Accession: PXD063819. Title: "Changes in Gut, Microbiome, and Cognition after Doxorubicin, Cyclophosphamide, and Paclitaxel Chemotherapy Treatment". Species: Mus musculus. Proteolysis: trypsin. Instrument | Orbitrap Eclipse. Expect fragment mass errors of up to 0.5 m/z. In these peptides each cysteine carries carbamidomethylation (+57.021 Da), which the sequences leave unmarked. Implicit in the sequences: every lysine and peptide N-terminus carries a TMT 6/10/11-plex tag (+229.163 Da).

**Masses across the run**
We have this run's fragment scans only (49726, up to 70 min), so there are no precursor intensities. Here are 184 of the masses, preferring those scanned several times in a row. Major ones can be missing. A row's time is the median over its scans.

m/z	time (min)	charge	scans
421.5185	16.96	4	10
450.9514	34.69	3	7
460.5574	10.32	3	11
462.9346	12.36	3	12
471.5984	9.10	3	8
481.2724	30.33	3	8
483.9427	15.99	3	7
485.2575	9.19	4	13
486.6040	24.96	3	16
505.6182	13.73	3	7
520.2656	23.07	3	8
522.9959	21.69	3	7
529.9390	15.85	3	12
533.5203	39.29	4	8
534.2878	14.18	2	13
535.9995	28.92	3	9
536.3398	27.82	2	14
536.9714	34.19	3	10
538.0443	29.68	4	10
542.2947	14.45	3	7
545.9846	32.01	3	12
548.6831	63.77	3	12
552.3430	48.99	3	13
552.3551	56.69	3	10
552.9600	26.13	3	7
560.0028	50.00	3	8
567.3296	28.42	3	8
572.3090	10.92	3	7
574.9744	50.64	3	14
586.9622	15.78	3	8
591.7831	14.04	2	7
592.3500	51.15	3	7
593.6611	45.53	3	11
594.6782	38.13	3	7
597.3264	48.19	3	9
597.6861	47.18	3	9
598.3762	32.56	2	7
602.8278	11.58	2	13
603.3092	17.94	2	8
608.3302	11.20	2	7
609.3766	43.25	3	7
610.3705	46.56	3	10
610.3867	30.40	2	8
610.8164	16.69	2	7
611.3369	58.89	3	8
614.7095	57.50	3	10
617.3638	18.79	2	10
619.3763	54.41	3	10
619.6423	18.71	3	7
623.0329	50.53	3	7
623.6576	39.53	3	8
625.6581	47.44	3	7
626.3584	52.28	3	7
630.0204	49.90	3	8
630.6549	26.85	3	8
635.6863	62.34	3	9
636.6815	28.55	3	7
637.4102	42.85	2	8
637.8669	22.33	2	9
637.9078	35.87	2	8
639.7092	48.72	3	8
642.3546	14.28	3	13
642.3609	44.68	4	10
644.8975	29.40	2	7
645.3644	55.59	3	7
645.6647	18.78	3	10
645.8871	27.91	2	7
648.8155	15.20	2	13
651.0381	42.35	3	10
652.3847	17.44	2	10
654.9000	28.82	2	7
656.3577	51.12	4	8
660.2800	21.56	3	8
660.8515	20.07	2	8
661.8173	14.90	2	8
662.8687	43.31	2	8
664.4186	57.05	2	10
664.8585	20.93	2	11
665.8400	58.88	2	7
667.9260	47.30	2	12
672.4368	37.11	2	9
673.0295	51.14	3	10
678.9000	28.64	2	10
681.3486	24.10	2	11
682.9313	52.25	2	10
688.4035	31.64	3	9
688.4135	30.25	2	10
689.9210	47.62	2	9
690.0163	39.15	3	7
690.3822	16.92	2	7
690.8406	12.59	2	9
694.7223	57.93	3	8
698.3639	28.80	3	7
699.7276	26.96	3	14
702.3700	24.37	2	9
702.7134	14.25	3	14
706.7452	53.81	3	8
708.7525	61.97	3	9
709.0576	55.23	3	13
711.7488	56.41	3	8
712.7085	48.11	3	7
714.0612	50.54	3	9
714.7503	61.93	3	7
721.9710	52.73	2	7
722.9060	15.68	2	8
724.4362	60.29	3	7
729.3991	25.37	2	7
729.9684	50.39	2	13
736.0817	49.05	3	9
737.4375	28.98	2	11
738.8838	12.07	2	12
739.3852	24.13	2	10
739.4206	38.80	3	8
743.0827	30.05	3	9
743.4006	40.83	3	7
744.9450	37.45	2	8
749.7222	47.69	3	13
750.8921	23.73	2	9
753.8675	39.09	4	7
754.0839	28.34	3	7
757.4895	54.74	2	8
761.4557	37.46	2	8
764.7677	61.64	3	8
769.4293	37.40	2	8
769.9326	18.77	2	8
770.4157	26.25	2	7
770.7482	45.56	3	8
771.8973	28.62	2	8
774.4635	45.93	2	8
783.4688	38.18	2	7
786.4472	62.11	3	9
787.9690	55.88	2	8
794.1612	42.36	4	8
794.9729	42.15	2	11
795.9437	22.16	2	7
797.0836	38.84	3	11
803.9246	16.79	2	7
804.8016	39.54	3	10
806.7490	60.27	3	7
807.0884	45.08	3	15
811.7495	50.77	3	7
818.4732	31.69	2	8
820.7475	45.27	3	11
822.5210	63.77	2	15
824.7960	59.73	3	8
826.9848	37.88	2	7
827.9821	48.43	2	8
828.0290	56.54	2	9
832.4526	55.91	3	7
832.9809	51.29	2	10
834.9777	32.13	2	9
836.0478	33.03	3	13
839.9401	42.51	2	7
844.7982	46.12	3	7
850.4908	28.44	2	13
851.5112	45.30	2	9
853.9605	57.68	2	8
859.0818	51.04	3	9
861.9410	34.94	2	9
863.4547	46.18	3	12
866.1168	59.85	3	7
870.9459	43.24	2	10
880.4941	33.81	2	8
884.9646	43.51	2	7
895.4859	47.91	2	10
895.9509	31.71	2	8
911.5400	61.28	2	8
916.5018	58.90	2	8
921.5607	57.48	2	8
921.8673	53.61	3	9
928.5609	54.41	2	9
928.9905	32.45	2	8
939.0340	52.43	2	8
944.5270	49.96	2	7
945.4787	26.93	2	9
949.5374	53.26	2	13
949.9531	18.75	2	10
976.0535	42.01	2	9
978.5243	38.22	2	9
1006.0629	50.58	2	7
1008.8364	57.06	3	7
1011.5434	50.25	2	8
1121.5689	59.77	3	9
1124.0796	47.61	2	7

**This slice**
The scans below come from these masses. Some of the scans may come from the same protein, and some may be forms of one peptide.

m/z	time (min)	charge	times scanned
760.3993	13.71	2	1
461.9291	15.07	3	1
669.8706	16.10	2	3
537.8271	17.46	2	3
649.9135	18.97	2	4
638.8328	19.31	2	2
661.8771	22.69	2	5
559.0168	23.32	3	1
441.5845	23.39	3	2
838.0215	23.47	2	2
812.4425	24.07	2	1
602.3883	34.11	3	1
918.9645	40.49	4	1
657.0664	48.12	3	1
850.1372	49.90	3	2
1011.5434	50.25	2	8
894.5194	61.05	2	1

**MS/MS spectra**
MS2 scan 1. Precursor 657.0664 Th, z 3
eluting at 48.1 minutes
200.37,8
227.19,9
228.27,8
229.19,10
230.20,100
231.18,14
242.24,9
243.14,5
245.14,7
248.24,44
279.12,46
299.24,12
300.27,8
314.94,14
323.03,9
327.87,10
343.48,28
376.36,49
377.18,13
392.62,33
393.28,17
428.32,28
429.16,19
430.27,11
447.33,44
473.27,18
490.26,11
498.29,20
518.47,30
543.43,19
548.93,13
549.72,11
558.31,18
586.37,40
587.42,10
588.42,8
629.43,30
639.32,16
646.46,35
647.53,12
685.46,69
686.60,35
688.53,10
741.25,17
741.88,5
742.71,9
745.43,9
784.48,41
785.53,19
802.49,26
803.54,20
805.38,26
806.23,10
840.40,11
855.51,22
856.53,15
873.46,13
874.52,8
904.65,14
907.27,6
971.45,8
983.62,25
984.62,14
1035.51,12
Annotation: 685.46 (b5), 376.36 (y1), 447.33 (y2), 784.48 (b6 or y14^2+), 586.37 (b4), 646.46 (y4), 686.60 (b5 iso1), 518.47 (y3), 629.43 (y4-NH3), 802.49 (y6), 983.62 (b8), 855.51 (b7), 473.27 (b3), 984.62 (b8 iso1), 548.93 (b9^2+), 377.18 (y1 iso1), 873.46 (y7), 647.53 (y4 iso1), 587.42 (b4 iso1), 745.43 (y5), 874.52 (y7 iso1)
Peptide candidates: {"GDALVVAQLAGVQAAK": "99%"}
From: Molybdenum cofactor biosynthesis protein 1 (Mocs1, Q5RKZ7)

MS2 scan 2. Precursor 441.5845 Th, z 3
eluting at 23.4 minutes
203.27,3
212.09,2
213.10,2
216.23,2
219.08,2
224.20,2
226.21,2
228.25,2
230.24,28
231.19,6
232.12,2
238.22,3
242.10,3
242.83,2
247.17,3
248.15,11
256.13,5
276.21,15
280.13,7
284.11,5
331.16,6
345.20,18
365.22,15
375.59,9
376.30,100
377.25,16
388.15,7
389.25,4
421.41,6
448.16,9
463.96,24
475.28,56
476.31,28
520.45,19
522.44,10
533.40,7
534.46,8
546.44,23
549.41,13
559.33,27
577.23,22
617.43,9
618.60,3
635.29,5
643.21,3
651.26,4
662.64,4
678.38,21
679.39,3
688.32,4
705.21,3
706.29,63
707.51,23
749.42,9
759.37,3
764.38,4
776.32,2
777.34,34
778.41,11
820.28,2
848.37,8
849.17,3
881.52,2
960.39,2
Annotation: 376.30 (y1), 706.29 (b4), 475.28 (y2), 777.34 (b5), 559.33 (b3-H2O), 546.44 (y3), 577.23 (b3), 345.20 (b1), 377.25 (y1 iso1), 365.22 (y5-NH3^2+ or y5-H2O^2+), 778.41 (b5 iso1), 448.16 (a2), 617.43 (y4), 848.37 (b6), 688.32 (b4-H2O), 238.22 (y2^2+), 759.37 (b5-H2O), 618.60 (y4 iso1)
Peptide candidates: {"DMTEAAVK": "99%"}
From: a variant or close relative of Intestinal-type alkaline phosphatase (Iap, P24822)

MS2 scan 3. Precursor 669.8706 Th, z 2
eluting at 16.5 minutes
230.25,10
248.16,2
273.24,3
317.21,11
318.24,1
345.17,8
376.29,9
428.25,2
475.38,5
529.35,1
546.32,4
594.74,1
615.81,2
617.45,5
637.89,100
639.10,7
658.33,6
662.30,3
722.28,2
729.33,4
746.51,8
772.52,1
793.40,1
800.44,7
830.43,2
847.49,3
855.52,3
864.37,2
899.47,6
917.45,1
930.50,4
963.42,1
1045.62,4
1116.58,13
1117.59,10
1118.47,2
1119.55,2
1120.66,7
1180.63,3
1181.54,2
Compared with scan 2, the neutral mass is about 15.99 Da heavier. Shared peaks include scan 2's b1, y1, y2, y3 and y4. Shifted by that mass: scan 2's b4 to 722.28, b5 to 793.40, b6 to 864.37.
Annotation: 317.21 (a1), 376.29 (y1), 746.51 (y5), 345.17 (b1), 475.38 (y2), 617.45 (y4), 546.32 (y3), 847.49 (y6), 864.37 (b6), 722.28 (b4), 793.40 (b5)
Peptide candidates: {"DM(ox)TEAAVK": "99%"}
From: a variant or close relative of Intestinal-type alkaline phosphatase (Iap, P24822)

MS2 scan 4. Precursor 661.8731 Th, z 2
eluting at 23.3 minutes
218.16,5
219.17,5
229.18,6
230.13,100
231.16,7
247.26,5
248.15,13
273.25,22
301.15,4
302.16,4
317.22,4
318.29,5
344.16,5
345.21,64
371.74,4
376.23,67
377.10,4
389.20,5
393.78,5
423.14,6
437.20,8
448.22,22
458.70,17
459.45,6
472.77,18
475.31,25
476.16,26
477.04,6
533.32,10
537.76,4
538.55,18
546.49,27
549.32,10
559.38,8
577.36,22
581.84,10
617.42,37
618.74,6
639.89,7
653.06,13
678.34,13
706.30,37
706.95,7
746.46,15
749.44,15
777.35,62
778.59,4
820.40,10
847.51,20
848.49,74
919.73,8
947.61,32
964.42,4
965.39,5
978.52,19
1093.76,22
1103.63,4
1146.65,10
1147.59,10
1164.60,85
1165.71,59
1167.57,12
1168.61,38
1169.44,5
Same neutral mass as scan 2, at another charge and at about the same time. Shared peaks include that scan's b3, b4, b5, b6, y1, y2, y3 and y4.
Annotation: 848.49 (b6), 376.23 (y1), 345.21 (b1), 777.35 (b5), 706.30 (b4), 617.42 (y4), 947.61 (b7), 546.49 (y3), 476.16 (b2), 475.31 (y2), 577.36 (b3), 448.22 (a2), 847.51 (y6), 978.52 (y7), 746.46 (y5), 678.34 (a4), 653.06 (parent-H2O^2+), 820.40 (a6), 549.32 (a3), 559.38 (b3-H2O), 477.04 (b2 iso1), 317.22 (a1), 377.10 (y1 iso1)
Peptide candidates: {"DMTEAAVK": "99%"}
From: a variant or close relative of Intestinal-type alkaline phosphatase (Iap, P24822)

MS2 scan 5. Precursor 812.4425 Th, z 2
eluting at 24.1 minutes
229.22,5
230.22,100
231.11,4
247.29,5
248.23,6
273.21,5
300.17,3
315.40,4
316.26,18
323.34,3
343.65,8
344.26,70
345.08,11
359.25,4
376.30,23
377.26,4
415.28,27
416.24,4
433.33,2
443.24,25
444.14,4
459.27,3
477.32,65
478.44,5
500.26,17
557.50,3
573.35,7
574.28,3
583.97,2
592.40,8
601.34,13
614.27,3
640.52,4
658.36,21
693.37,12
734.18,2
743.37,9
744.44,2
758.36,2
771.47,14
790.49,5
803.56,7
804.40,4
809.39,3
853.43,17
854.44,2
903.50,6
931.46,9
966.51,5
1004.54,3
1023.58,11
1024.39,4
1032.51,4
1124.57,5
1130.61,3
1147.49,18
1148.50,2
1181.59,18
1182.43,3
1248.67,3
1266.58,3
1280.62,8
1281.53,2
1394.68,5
Annotation: 344.26 (b1), 477.32 (y2), 415.28 (a2), 443.24 (b2), 376.30 (y1), 658.36 (b5), 1181.59 (y9), 1147.49 (b9), 316.26 (a1), 853.43 (y5), 500.26 (b3), 771.47 (b6), 601.34 (b4), 693.37 (y4), 1023.58 (y7), 743.37 (a6), 931.46 (b7), 592.40 (y3), 1280.62 (y10), 803.56 (parent-H2O^2+), 573.35 (a4), 903.50 (a7), 478.44 (y2 iso1), 1124.57 (y8), 966.51 (y6), 377.26 (y1 iso1), 1024.39 (y7 iso1), 359.25 (y1-NH3), 444.14 (b2 iso1), 1032.51 (b8), 459.27 (y2-H2O), 1248.67 (b10), 1130.61 (b9-NH3), 1182.43 (y9 iso1), 1004.54 (a8), 854.44 (y5 iso1), 1148.50 (b9 iso1), 1281.53 (y10 iso1)
Peptide candidates: {"NVGTGLCTDTK": "99%"}
From: Polypeptide N-acetylgalactosaminyltransferase 10 (Galnt10, Q6P9S7)

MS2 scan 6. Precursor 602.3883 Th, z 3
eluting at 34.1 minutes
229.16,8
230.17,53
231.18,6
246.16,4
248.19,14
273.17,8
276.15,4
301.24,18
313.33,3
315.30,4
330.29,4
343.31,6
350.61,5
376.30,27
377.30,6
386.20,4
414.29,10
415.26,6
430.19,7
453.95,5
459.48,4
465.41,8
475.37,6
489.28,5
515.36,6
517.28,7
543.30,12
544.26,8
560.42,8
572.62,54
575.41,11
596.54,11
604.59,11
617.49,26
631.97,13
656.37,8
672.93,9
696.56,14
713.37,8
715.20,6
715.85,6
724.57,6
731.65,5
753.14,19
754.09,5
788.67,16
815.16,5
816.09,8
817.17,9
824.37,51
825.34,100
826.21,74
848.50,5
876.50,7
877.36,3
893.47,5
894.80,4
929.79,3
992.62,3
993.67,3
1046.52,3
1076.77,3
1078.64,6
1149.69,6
Annotation: 572.62 (y3), 376.30 (y1), 617.49 (b7^2+), 753.14 (y9^2+), 301.24 (b1), 696.56 (y8^2+), 631.97 (y7^2+), 543.30 (b3), 575.41 (y6^2+), 596.54 (parent-H2O^3+), 414.29 (b2), 465.41 (y4^2+), 273.17 (a1), 656.37 (b4), 713.37 (b5), 876.50 (b6), 377.30 (y1 iso1), 475.37 (y2), 1149.69 (y6), 515.36 (a3), 929.79 (y4), 877.36 (b6 iso1)
Peptide candidates: {"AIELGYKPVK": "99%"}
From: Molybdenum cofactor biosynthesis protein 1 (Mocs1, Q5RKZ7)

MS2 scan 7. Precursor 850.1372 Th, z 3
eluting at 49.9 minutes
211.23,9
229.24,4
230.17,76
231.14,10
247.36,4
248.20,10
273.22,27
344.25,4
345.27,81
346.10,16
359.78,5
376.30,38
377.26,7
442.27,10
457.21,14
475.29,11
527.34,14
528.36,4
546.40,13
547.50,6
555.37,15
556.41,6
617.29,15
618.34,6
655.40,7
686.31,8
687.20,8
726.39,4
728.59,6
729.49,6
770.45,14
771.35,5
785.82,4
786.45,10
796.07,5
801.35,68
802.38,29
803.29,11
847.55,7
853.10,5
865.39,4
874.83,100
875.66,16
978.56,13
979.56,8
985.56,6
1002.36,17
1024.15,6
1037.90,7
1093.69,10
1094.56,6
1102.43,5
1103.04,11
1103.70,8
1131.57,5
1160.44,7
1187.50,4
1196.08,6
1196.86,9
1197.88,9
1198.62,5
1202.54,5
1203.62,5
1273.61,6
Relative to scan 2, the neutral mass is about 1225.66 Da heavier. Shared peaks include scan 2's b1, y1, y2, y3 and y4.
Annotation: 874.83 (y12^2+), 345.27 (b1), 801.35 (b5), 376.30 (y1), 802.38 (b5 iso1), 1002.36 (b14^2+), 617.29 (y4), 555.37 (b3), 527.34 (a3), 546.40 (y3), 978.56 (y7), 475.29 (y2), 1103.04 (y16^2+), 1093.69 (y8), 442.27 (b2), 686.31 (b4), 979.56 (y7 iso1), 377.26 (y1 iso1), 847.55 (y6), 1094.56 (y8 iso1), 729.49 (y5-NH3), 618.34 (y4 iso1), 985.56 (b7), 556.41 (b3 iso1)
Peptide candidates: {"DPLMDPSLKDMTEAAVK": "99%"}
From: a variant or close relative of Intestinal-type alkaline phosphatase (Iap, P24822)

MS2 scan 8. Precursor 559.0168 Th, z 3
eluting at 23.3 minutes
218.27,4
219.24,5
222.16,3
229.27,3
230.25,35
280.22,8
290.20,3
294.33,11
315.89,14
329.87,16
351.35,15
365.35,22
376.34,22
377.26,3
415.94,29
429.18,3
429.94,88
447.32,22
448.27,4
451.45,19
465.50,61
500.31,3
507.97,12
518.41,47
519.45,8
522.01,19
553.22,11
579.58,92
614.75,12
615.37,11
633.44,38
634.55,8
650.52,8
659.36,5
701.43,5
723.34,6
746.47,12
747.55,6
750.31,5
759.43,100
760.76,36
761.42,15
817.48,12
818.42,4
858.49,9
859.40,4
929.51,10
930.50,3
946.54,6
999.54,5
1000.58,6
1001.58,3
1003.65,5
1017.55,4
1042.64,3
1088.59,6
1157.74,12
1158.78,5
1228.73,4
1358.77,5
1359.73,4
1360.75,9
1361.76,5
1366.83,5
Annotation: 579.58 (b7^2+), 429.94 (b4^2+), 465.50 (b5^2+), 518.41 (y3), 633.44 (y4), 365.35 (b3^2+ or y5-NH3^2+), 447.32 (y2), 376.34 (y1), 522.01 (b6^2+), 329.87 (b2^2+), 817.48 (y6), 746.47 (y5), 614.75 (b8^2+), 1157.74 (b7), 553.22 (parent-H2O^3+), 294.33 (b1^2+), 929.51 (y7-NH3 or b5), 858.49 (b4), 650.52 (b9^2+), 634.55 (y4 iso1), 519.45 (y3 iso1), 1000.58 (y8-NH3), 946.54 (y7), 1088.59 (y9), 747.55 (y5 iso1), 1158.78 (b7 iso1), 448.27 (y2 iso1), 1228.73 (b8), 818.42 (y6 iso1), 1017.55 (y8), 859.40 (b4 iso1), 1042.64 (b6), 1001.58 (y8-NH3 iso1), 377.26 (y1 iso1)
Peptide candidates: {"KAAEALDAAK": "99%"}
From: Intestinal-type alkaline phosphatase (Iap, P24822) (or a close relative)

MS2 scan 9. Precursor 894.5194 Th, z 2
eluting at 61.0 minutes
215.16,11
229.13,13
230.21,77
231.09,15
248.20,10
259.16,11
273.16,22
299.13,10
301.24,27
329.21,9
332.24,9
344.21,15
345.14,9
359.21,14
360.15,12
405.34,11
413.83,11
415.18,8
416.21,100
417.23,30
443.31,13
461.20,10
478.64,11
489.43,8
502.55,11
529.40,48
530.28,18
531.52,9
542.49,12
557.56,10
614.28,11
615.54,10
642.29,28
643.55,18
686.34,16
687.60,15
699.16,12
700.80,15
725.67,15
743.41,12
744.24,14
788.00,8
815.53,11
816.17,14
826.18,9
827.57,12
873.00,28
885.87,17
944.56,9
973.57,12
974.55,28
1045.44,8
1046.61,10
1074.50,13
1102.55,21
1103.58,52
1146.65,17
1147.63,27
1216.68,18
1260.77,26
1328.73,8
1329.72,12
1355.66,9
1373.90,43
Annotation: 416.21 (b2), 529.40 (b3), 417.23 (b2 iso1), 642.29 (b4), 301.24 (b1), 273.16 (a1), 1102.55 (b8), 530.28 (b3 iso1), 1146.65 (y10), 686.34 (y6), 359.21 (y3), 229.13 (y2-NH3), 443.31 (y4-NH3), 973.57 (b7), 743.41 (b5), 815.53 (y7), 614.28 (a4), 944.56 (y8), 1328.73 (b10), 1045.44 (y9)
Peptide candidates: {"ADLLTTEEILTLAR": "99%"}
From: Molybdenum cofactor biosynthesis protein 1 (Mocs1, Q5RKZ7)

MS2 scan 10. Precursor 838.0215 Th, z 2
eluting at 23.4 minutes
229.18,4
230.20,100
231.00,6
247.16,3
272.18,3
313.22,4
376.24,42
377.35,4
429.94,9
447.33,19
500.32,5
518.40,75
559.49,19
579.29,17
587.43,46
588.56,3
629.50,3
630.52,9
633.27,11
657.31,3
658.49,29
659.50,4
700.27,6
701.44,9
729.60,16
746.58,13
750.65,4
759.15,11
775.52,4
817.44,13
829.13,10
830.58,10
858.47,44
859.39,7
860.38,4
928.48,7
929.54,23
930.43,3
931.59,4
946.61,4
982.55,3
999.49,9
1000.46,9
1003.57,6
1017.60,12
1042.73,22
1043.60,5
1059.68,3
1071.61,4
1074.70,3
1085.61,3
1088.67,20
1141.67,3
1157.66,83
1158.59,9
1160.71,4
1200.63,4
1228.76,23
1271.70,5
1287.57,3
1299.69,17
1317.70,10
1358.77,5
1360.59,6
The same neutral mass as scan 8, in a different charge state and at about the same time. The peaks in common include scan 8's y2, y3, y4, y5, y6, y7, y8 and y9.
Annotation: 1157.66 (b7), 518.40 (y3), 587.43 (b1), 858.47 (b4), 376.24 (y1), 658.49 (b2), 1228.76 (b8), 929.54 (b5 or y7-NH3), 1042.73 (b6), 1088.67 (y9), 447.33 (y2), 559.49 (a1), 1299.69 (b9), 579.29 (b7^2+), 729.60 (b3), 817.44 (y6), 746.58 (y5), 1017.60 (y8), 633.27 (y4), 830.58 (a4), 829.13 (parent-H2O^2+), 1158.59 (b7 iso1), 701.44 (a3), 999.49 (y8-H2O), 630.52 (a2), 859.39 (b4 iso1), 928.48 (y7-H2O), 1043.60 (b6 iso1), 1271.70 (a9), 946.61 (y7), 1071.61 (y9-NH3), 377.35 (y1 iso1), 659.50 (b2 iso1), 588.56 (b1 iso1)
Peptide candidates: {"KAAEALDAAK": "99%"}
From: Intestinal-type alkaline phosphatase (Iap, P24822) (or a close relative)

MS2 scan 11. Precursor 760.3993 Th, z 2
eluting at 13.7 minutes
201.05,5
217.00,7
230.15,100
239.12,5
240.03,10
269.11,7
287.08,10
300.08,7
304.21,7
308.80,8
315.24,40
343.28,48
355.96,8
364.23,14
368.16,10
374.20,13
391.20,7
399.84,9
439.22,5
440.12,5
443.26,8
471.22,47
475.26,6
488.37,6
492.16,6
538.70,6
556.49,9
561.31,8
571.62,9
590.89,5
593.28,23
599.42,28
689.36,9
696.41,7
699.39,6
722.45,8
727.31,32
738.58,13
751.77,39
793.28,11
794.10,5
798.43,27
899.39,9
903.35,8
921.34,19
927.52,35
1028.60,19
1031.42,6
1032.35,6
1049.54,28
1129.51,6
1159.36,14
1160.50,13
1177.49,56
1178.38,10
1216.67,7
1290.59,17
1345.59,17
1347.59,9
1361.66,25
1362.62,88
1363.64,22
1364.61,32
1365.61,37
Annotation: 1177.49 (y10), 343.28 (b1), 471.22 (b2), 315.24 (a1), 751.77 (parent-H2O^2+), 927.52 (b6), 727.31 (b4), 1049.54 (y9), 599.42 (b3), 798.43 (b5), 593.28 (y5), 921.34 (y8), 1028.60 (b7), 1345.59 (b10), 1159.36 (y10-H2O), 374.20 (y3-NH3), 1160.50 (y10-H2O iso1), 793.28 (y7), 1178.38 (y10 iso1), 287.08 (y2-NH3), 722.45 (y6), 903.35 (y8-H2O), 443.26 (a2), 304.21 (y2), 391.20 (y3), 1216.67 (b9), 1032.35 (y9-NH3), 1031.42 (y9-H2O), 1129.51 (b8), 492.16 (y4), 475.26 (y4-NH3), 699.39 (a4), 794.10 (y7 iso1)
Peptide candidates: {"IQQQAETTSER": "99%"}
From: Protein unc-13 homolog D (Unc13d, B2RUP2)

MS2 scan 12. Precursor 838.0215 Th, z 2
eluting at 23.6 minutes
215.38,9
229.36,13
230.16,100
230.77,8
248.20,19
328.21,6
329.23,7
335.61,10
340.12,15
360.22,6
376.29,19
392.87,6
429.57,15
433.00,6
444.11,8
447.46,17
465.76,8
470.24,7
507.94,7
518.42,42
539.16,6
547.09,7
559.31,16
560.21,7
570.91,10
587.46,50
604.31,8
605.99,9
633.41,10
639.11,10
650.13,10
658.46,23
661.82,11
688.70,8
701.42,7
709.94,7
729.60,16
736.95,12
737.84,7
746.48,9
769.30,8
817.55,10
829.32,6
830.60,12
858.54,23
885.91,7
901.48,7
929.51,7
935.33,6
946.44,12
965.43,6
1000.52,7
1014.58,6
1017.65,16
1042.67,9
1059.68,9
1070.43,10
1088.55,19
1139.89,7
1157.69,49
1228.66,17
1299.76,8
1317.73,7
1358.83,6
The same precursor as scan 10 and at about the same time. Recurring here: scan 10's y2, y3, y4, y5, y6, y7, y8 and y9.
Annotation: 587.46 (b1), 1157.69 (b7), 518.42 (y3), 858.54 (b4), 658.46 (b2), 1088.55 (y9), 376.29 (y1), 1228.66 (b8), 447.46 (y2), 729.60 (b3), 559.31 (a1), 1017.65 (y8), 946.44 (y7), 830.60 (a4), 817.55 (y6), 633.41 (y4), 1042.67 (b6), 746.48 (y5), 1299.76 (b9), 701.42 (a3), 1139.89 (b7-H2O), 1000.52 (y8-NH3), 1014.58 (a6)
Peptide candidates: {"KAAEALDAAK": "99%"}
From: Intestinal-type alkaline phosphatase (Iap, P24822) (or a close relative)

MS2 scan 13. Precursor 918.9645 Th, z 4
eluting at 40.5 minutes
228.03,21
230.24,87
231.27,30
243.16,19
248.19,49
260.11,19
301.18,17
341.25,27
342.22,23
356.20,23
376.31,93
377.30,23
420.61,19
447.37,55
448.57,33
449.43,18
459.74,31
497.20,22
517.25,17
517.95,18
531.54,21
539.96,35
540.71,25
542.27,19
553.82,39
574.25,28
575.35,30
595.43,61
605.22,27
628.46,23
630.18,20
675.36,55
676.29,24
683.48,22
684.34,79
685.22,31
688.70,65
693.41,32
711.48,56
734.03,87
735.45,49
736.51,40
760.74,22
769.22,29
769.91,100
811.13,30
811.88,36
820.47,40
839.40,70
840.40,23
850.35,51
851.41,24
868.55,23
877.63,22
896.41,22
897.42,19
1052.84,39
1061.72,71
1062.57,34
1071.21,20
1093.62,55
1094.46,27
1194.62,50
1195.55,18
Annotation: 376.31 (y1), 734.03 (b12^2+), 684.34 (b11^2+), 1061.72 (b19-H2O^2+), 839.40 (b6), 711.48 (b5), 447.37 (y2), 1093.62 (y8), 850.35 (y5), 1194.62 (y9), 735.45 (y4), 553.82 (b9^2+), 693.41 (b5-H2O), 575.35 (y3), 811.13 (y13^2+ or b14-H2O^2+), 574.25 (b4), 1094.46 (y8 iso1), 851.41 (y5 iso1), 377.30 (y1 iso1), 356.20 (b5^2+), 840.40 (b6 iso1), 497.20 (b8^2+), 896.41 (b7), 1195.55 (y9 iso1), 517.25 (b3)
Peptide candidates: {"GTEGHQGPLTCVATNQDGSLILTGSVDCQAK": "99%"}
From: Angio-associated migratory cell protein (Aamp, J3QN89)

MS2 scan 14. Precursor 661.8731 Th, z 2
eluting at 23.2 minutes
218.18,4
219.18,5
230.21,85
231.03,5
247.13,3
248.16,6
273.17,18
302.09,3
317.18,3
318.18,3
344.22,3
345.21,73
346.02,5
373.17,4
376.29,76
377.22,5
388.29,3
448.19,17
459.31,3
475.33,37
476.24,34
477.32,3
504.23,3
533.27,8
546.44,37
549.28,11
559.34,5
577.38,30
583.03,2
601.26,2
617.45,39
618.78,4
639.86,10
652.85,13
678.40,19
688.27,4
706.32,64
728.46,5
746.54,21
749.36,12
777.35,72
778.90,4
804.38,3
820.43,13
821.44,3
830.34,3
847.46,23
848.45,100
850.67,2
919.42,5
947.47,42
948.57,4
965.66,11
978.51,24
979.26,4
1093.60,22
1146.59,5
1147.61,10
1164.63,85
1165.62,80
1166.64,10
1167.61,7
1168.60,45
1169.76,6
Same precursor as scan 4 and at about the same time. The peaks in common include scan 4's b7, y1, y2, y3, y4, y5, y6 and y7.
Annotation: 848.45 (b6), 376.29 (y1), 345.21 (b1), 777.35 (b5), 706.32 (b4), 947.47 (b7), 617.45 (y4), 546.44 (y3), 475.33 (y2), 577.38 (b3), 978.51 (y7), 847.46 (y6), 746.54 (y5), 678.40 (a4), 448.19 (a2), 652.85 (parent-H2O^2+), 820.43 (a6), 749.36 (a5), 549.28 (a3), 377.22 (y1 iso1), 728.46 (y5-H2O), 559.34 (b3-H2O), 948.57 (b7 iso1), 688.27 (b4-H2O), 317.18 (a1)
Peptide candidates: {"DMTEAAVK": "99%"}
From: a variant or close relative of Intestinal-type alkaline phosphatase (Iap, P24822)

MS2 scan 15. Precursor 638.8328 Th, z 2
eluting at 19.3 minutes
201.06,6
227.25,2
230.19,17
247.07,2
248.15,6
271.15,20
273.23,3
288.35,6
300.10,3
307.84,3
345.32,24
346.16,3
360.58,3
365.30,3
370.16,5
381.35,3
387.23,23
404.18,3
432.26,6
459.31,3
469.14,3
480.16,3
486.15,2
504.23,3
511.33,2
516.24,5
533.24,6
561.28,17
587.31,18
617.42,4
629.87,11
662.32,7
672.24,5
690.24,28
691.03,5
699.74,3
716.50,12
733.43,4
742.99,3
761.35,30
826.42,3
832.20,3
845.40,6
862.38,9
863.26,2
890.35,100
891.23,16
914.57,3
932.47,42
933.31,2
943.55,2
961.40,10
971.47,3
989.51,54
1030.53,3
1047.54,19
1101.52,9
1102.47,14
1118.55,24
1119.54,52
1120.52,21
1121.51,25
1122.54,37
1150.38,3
Annotation: 890.35 (b6), 989.51 (b7), 932.47 (y8), 761.35 (b5), 690.24 (b4), 345.32 (b1), 387.23 (y3), 271.15 (y2-NH3), 587.31 (y5), 561.28 (b3), 891.23 (b6 iso1), 1102.47 (b8), 716.50 (y6), 629.87 (parent-H2O^2+), 862.38 (a6), 662.32 (a4), 533.24 (a3), 432.26 (b2), 288.35 (y2), 845.40 (y7), 672.24 (b4-H2O), 370.16 (y3-NH3), 516.24 (y4), 971.47 (b7-H2O), 404.18 (a2), 933.31 (y8 iso1)
Peptide candidates: {"DSEEAEVIR": "99%"}
From: Poly [ADP-ribose] polymerase 1 (Parp1, P11103)

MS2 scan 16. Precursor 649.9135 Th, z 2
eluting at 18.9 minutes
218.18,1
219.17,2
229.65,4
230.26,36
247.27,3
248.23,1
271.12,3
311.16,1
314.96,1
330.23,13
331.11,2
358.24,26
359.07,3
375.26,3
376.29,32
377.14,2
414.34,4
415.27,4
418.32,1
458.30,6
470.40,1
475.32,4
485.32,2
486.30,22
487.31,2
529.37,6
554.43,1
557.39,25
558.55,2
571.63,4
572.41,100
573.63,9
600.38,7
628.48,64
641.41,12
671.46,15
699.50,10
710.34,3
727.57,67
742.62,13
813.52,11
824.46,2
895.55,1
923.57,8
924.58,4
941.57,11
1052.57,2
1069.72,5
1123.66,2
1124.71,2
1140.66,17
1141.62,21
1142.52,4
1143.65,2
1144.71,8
Annotation: 572.41 (y3), 727.57 (b5), 628.48 (b4), 376.29 (y1), 358.24 (b1), 557.39 (b3), 486.30 (b2), 671.46 (y4), 330.23 (a1), 742.62 (y5), 813.52 (y6), 941.57 (y7), 699.50 (a5), 923.57 (b7), 600.38 (a4), 529.37 (a3), 475.32 (y2), 359.07 (b1 iso1), 710.34 (b5-NH3), 377.14 (y1 iso1), 487.31 (b2 iso1), 824.46 (b6), 558.55 (b3 iso1), 554.43 (y3-H2O)
Peptide candidates: {"QQAAVPVK": "99%"}
From: a variant or close relative of Intestinal-type alkaline phosphatase (Iap, P24822)

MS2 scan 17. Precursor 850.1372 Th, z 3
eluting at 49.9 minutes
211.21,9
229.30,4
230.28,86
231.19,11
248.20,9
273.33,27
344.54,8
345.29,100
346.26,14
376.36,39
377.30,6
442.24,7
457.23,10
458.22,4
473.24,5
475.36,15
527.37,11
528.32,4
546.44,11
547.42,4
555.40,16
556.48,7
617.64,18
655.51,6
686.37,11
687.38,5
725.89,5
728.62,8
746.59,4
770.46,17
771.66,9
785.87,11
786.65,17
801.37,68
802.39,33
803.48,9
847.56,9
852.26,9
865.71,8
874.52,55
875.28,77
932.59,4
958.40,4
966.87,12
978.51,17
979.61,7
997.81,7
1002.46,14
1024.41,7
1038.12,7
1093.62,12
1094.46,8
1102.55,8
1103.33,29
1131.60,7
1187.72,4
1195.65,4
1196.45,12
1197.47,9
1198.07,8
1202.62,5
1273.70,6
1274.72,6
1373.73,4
The same precursor as scan 7 and at about the same time. Shared peaks include scan 7's y2, y3, y4, y6, y7, y8, y12^2+ and y16^2+.
Annotation: 345.29 (b1), 801.37 (b5), 874.52 (y12^2+), 376.36 (y1), 802.39 (b5 iso1), 617.64 (y4), 978.51 (y7), 555.40 (b3), 475.36 (y2), 1002.46 (b14^2+), 1093.62 (y8), 966.87 (b13^2+), 546.44 (y3), 785.87 (b10^2+), 686.37 (b4), 527.37 (a3), 847.56 (y6), 865.71 (y12-H2O^2+), 1102.55 (y16^2+), 1094.46 (y8 iso1), 442.24 (b2), 556.48 (b3 iso1), 979.61 (y7 iso1), 997.81 (y14^2+), 377.30 (y1 iso1), 725.89 (y9^2+), 687.38 (b4 iso1), 746.59 (y5)
Peptide candidates: {"DPLMDPSLKDMTEAAVK": "99%"}
From: a variant or close relative of Intestinal-type alkaline phosphatase (Iap, P24822)

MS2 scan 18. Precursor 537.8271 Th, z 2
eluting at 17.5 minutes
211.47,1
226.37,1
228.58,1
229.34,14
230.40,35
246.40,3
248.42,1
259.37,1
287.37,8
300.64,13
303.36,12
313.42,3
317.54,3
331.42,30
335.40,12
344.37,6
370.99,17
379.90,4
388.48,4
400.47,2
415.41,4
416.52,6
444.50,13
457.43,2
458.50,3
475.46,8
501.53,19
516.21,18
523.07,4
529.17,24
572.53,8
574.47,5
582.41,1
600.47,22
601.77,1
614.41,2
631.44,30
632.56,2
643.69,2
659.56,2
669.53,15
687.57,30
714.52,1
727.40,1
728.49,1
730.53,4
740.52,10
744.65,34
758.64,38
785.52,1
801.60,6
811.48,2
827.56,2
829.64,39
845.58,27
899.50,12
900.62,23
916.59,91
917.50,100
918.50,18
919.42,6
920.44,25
Annotation: 829.64 (b7), 758.64 (b6), 744.65 (y8), 687.57 (b5), 631.44 (y7), 331.42 (b1), 529.17 (parent-H2O^2+), 900.62 (b8), 600.47 (b4), 501.53 (b3), 669.53 (b5-H2O), 229.34 (y2-NH3 or y5-H2O^2+), 444.50 (b2), 303.36 (a1), 740.52 (b6-H2O), 572.53 (a4), 475.46 (y5), 416.52 (a2), 801.60 (a7), 574.47 (y6), 730.53 (a6), 388.48 (y4), 246.40 (y2), 317.54 (y3), 458.50 (y5-NH3), 457.43 (y5-H2O), 614.41 (y7-NH3), 632.56 (y7 iso1)
Peptide candidates: {"TIGVSAAAR": "99%"}
From: a variant or close relative of Intestinal-type alkaline phosphatase (Iap, P24822)

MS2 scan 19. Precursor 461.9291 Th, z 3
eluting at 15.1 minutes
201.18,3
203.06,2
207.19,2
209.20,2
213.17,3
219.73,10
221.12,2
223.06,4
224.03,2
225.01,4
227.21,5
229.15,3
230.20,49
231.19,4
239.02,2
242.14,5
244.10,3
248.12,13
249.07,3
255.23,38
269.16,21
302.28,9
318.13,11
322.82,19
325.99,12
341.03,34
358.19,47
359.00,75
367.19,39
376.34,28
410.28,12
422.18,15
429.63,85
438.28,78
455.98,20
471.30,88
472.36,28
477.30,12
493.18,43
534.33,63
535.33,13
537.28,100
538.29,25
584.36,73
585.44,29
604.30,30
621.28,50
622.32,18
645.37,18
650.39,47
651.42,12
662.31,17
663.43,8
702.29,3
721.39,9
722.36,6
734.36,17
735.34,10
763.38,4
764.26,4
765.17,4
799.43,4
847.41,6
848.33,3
Annotation: 537.28 (b3), 438.28 (b2), 621.28 (y5), 650.39 (b4), 493.18 (y4), 367.19 (b1), 538.29 (b3 iso1), 269.16 (b3^2+), 455.98 (parent-H2O^3+), 622.32 (y5 iso1), 734.36 (y6), 422.18 (y3), 651.42 (b4 iso1), 410.28 (a2), 318.13 (y2-NH3), 219.73 (b2^2+), 735.34 (y6 iso1), 302.28 (y5-H2O^2+), 847.41 (y7), 763.38 (b5), 848.33 (y7 iso1)
Peptide candidates: {"HAVLIQASCR": "99%"}
From: Molybdenum cofactor biosynthesis protein 1 (Mocs1, Q5RKZ7)

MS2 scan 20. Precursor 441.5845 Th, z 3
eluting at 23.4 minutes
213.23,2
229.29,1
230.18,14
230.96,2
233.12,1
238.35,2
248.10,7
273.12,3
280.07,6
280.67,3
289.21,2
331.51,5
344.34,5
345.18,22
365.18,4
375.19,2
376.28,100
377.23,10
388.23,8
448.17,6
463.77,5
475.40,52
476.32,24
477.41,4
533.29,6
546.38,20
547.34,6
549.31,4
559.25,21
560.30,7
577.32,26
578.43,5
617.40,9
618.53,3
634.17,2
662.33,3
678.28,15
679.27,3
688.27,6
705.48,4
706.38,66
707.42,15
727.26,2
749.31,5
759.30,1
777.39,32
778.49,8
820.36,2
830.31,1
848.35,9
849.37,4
Same precursor as scan 2 and at about the same time. The peaks in common include that scan's b3, b4, b5, b6, y1, y2, y3 and y4.
Annotation: 376.28 (y1), 706.38 (b4), 475.40 (y2), 777.39 (b5), 577.32 (b3), 345.18 (b1), 559.25 (b3-H2O), 546.38 (y3), 707.42 (b4 iso1), 377.23 (y1 iso1), 617.40 (y4), 848.35 (b6), 778.49 (b5 iso1), 560.30 (b3-H2O iso1), 547.34 (y3 iso1), 448.17 (a2), 578.43 (b3 iso1), 549.31 (a3), 849.37 (b6 iso1), 618.53 (y4 iso1)
Peptide candidates: {"DMTEAAVK": "99%"}
From: a variant or close relative of Intestinal-type alkaline phosphatase (Iap, P24822)

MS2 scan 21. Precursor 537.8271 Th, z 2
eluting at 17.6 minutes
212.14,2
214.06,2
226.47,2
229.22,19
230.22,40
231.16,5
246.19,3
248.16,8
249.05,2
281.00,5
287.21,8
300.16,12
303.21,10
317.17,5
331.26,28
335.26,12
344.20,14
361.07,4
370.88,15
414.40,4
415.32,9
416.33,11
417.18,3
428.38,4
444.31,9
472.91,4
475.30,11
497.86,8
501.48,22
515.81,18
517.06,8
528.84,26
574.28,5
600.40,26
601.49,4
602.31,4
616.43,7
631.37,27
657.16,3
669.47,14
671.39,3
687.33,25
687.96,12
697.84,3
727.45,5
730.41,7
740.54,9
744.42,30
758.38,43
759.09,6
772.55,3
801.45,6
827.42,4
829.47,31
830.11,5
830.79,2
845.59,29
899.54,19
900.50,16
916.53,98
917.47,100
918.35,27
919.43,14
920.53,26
The same precursor as scan 18 and at about the same time. The peaks in common include scan 18's b6, b7, y2, y3, y5, y6, y7 and y8.
Annotation: 758.38 (b6), 829.47 (b7), 744.42 (y8), 331.26 (b1), 631.37 (y7), 600.40 (b4), 528.84 (parent-H2O^2+), 687.33 (b5), 669.47 (b5-H2O), 300.16 (y3-NH3), 416.33 (a2), 475.30 (y5), 303.21 (a1), 444.31 (b2), 730.41 (a6), 801.45 (a7), 574.28 (y6), 727.45 (y8-NH3), 317.17 (y3), 601.49 (b4 iso1), 246.19 (y2)
Peptide candidates: {"TIGVSAAAR": "99%"}
From: a variant or close relative of Intestinal-type alkaline phosphatase (Iap, P24822)

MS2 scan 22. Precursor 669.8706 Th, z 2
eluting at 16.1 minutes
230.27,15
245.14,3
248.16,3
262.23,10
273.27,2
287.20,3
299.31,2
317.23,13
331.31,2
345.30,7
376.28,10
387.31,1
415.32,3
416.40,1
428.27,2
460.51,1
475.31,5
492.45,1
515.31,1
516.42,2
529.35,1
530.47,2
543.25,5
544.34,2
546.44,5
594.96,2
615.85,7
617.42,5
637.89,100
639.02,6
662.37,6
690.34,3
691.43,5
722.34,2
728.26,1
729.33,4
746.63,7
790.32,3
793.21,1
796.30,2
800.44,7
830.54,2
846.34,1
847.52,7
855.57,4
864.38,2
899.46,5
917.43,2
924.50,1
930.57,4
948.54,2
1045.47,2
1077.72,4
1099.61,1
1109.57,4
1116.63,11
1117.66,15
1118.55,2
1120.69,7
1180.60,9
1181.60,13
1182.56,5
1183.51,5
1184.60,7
Same precursor as scan 3 and at about the same time. Shared peaks include scan 3's b1, b4, b6, y1, y2, y3, y4 and y6.
Annotation: 317.23 (a1), 376.28 (y1), 345.30 (b1), 847.52 (y6), 475.31 (y2), 546.44 (y3), 617.42 (y4), 864.38 (b6), 722.34 (b4)
Peptide candidates: {"DM(ox)TEAAVK": "99%"}
From: a variant or close relative of Intestinal-type alkaline phosphatase (Iap, P24822)

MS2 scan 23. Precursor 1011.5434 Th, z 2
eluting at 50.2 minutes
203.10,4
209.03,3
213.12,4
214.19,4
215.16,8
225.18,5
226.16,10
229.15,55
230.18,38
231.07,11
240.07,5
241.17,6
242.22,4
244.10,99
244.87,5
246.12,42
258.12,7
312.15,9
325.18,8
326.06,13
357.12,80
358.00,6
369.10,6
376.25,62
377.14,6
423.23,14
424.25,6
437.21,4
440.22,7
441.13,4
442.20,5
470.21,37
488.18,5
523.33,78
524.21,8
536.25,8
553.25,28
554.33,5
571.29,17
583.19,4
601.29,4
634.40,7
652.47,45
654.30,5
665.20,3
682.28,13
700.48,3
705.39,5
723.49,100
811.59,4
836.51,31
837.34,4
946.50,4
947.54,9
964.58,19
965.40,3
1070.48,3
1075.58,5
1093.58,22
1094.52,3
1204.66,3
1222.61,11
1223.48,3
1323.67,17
Annotation: none
Peptide candidates: no reliable match

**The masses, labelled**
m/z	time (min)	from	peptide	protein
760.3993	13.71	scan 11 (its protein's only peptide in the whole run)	IQQQAETTSER	Unc13d (rests on one peptide)
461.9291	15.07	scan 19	HAVLIQASCR	Mocs1
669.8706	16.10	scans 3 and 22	DM(ox)TEAAVK	a variant or close relative of Iap
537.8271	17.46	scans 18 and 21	TIGVSAAAR	a variant or close relative of Iap
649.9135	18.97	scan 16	QQAAVPVK	a variant or close relative of Iap
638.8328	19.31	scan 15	DSEEAEVIR	Parp1
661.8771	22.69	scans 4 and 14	DMTEAAVK	a variant or close relative of Iap
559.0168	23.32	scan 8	KAAEALDAAK	Iap (or a close relative)
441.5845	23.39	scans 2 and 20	DMTEAAVK	a variant or close relative of Iap
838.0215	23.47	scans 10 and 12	KAAEALDAAK	Iap (or a close relative)
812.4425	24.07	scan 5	NVGTGLCTDTK	Galnt10
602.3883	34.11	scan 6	AIELGYKPVK	Mocs1
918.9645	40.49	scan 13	GTEGHQGPLTCVATNQDGSLILTGSVDCQAK	Aamp
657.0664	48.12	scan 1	GDALVVAQLAGVQAAK	Mocs1
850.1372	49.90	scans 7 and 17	DPLMDPSLKDMTEAAVK	a variant or close relative of Iap
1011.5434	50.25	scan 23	not assigned	-
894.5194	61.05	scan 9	ADLLTTEEILTLAR	Mocs1

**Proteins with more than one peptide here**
- Scans 1, 6, 9 and 19: 4 peptides of Molybdenum cofactor biosynthesis protein 1 (Mocs1, Q5RKZ7). These scans cover residues 99-112, 206-215, 530-545 and 573-582 of its 636 residues.
- Scans 2, 3, 4, 7, 8, 10, 12, 14, 16, 17, 18, 20, 21 and 22: 5 peptides of Intestinal-type alkaline phosphatase (Iap, P24822) or of its close relatives.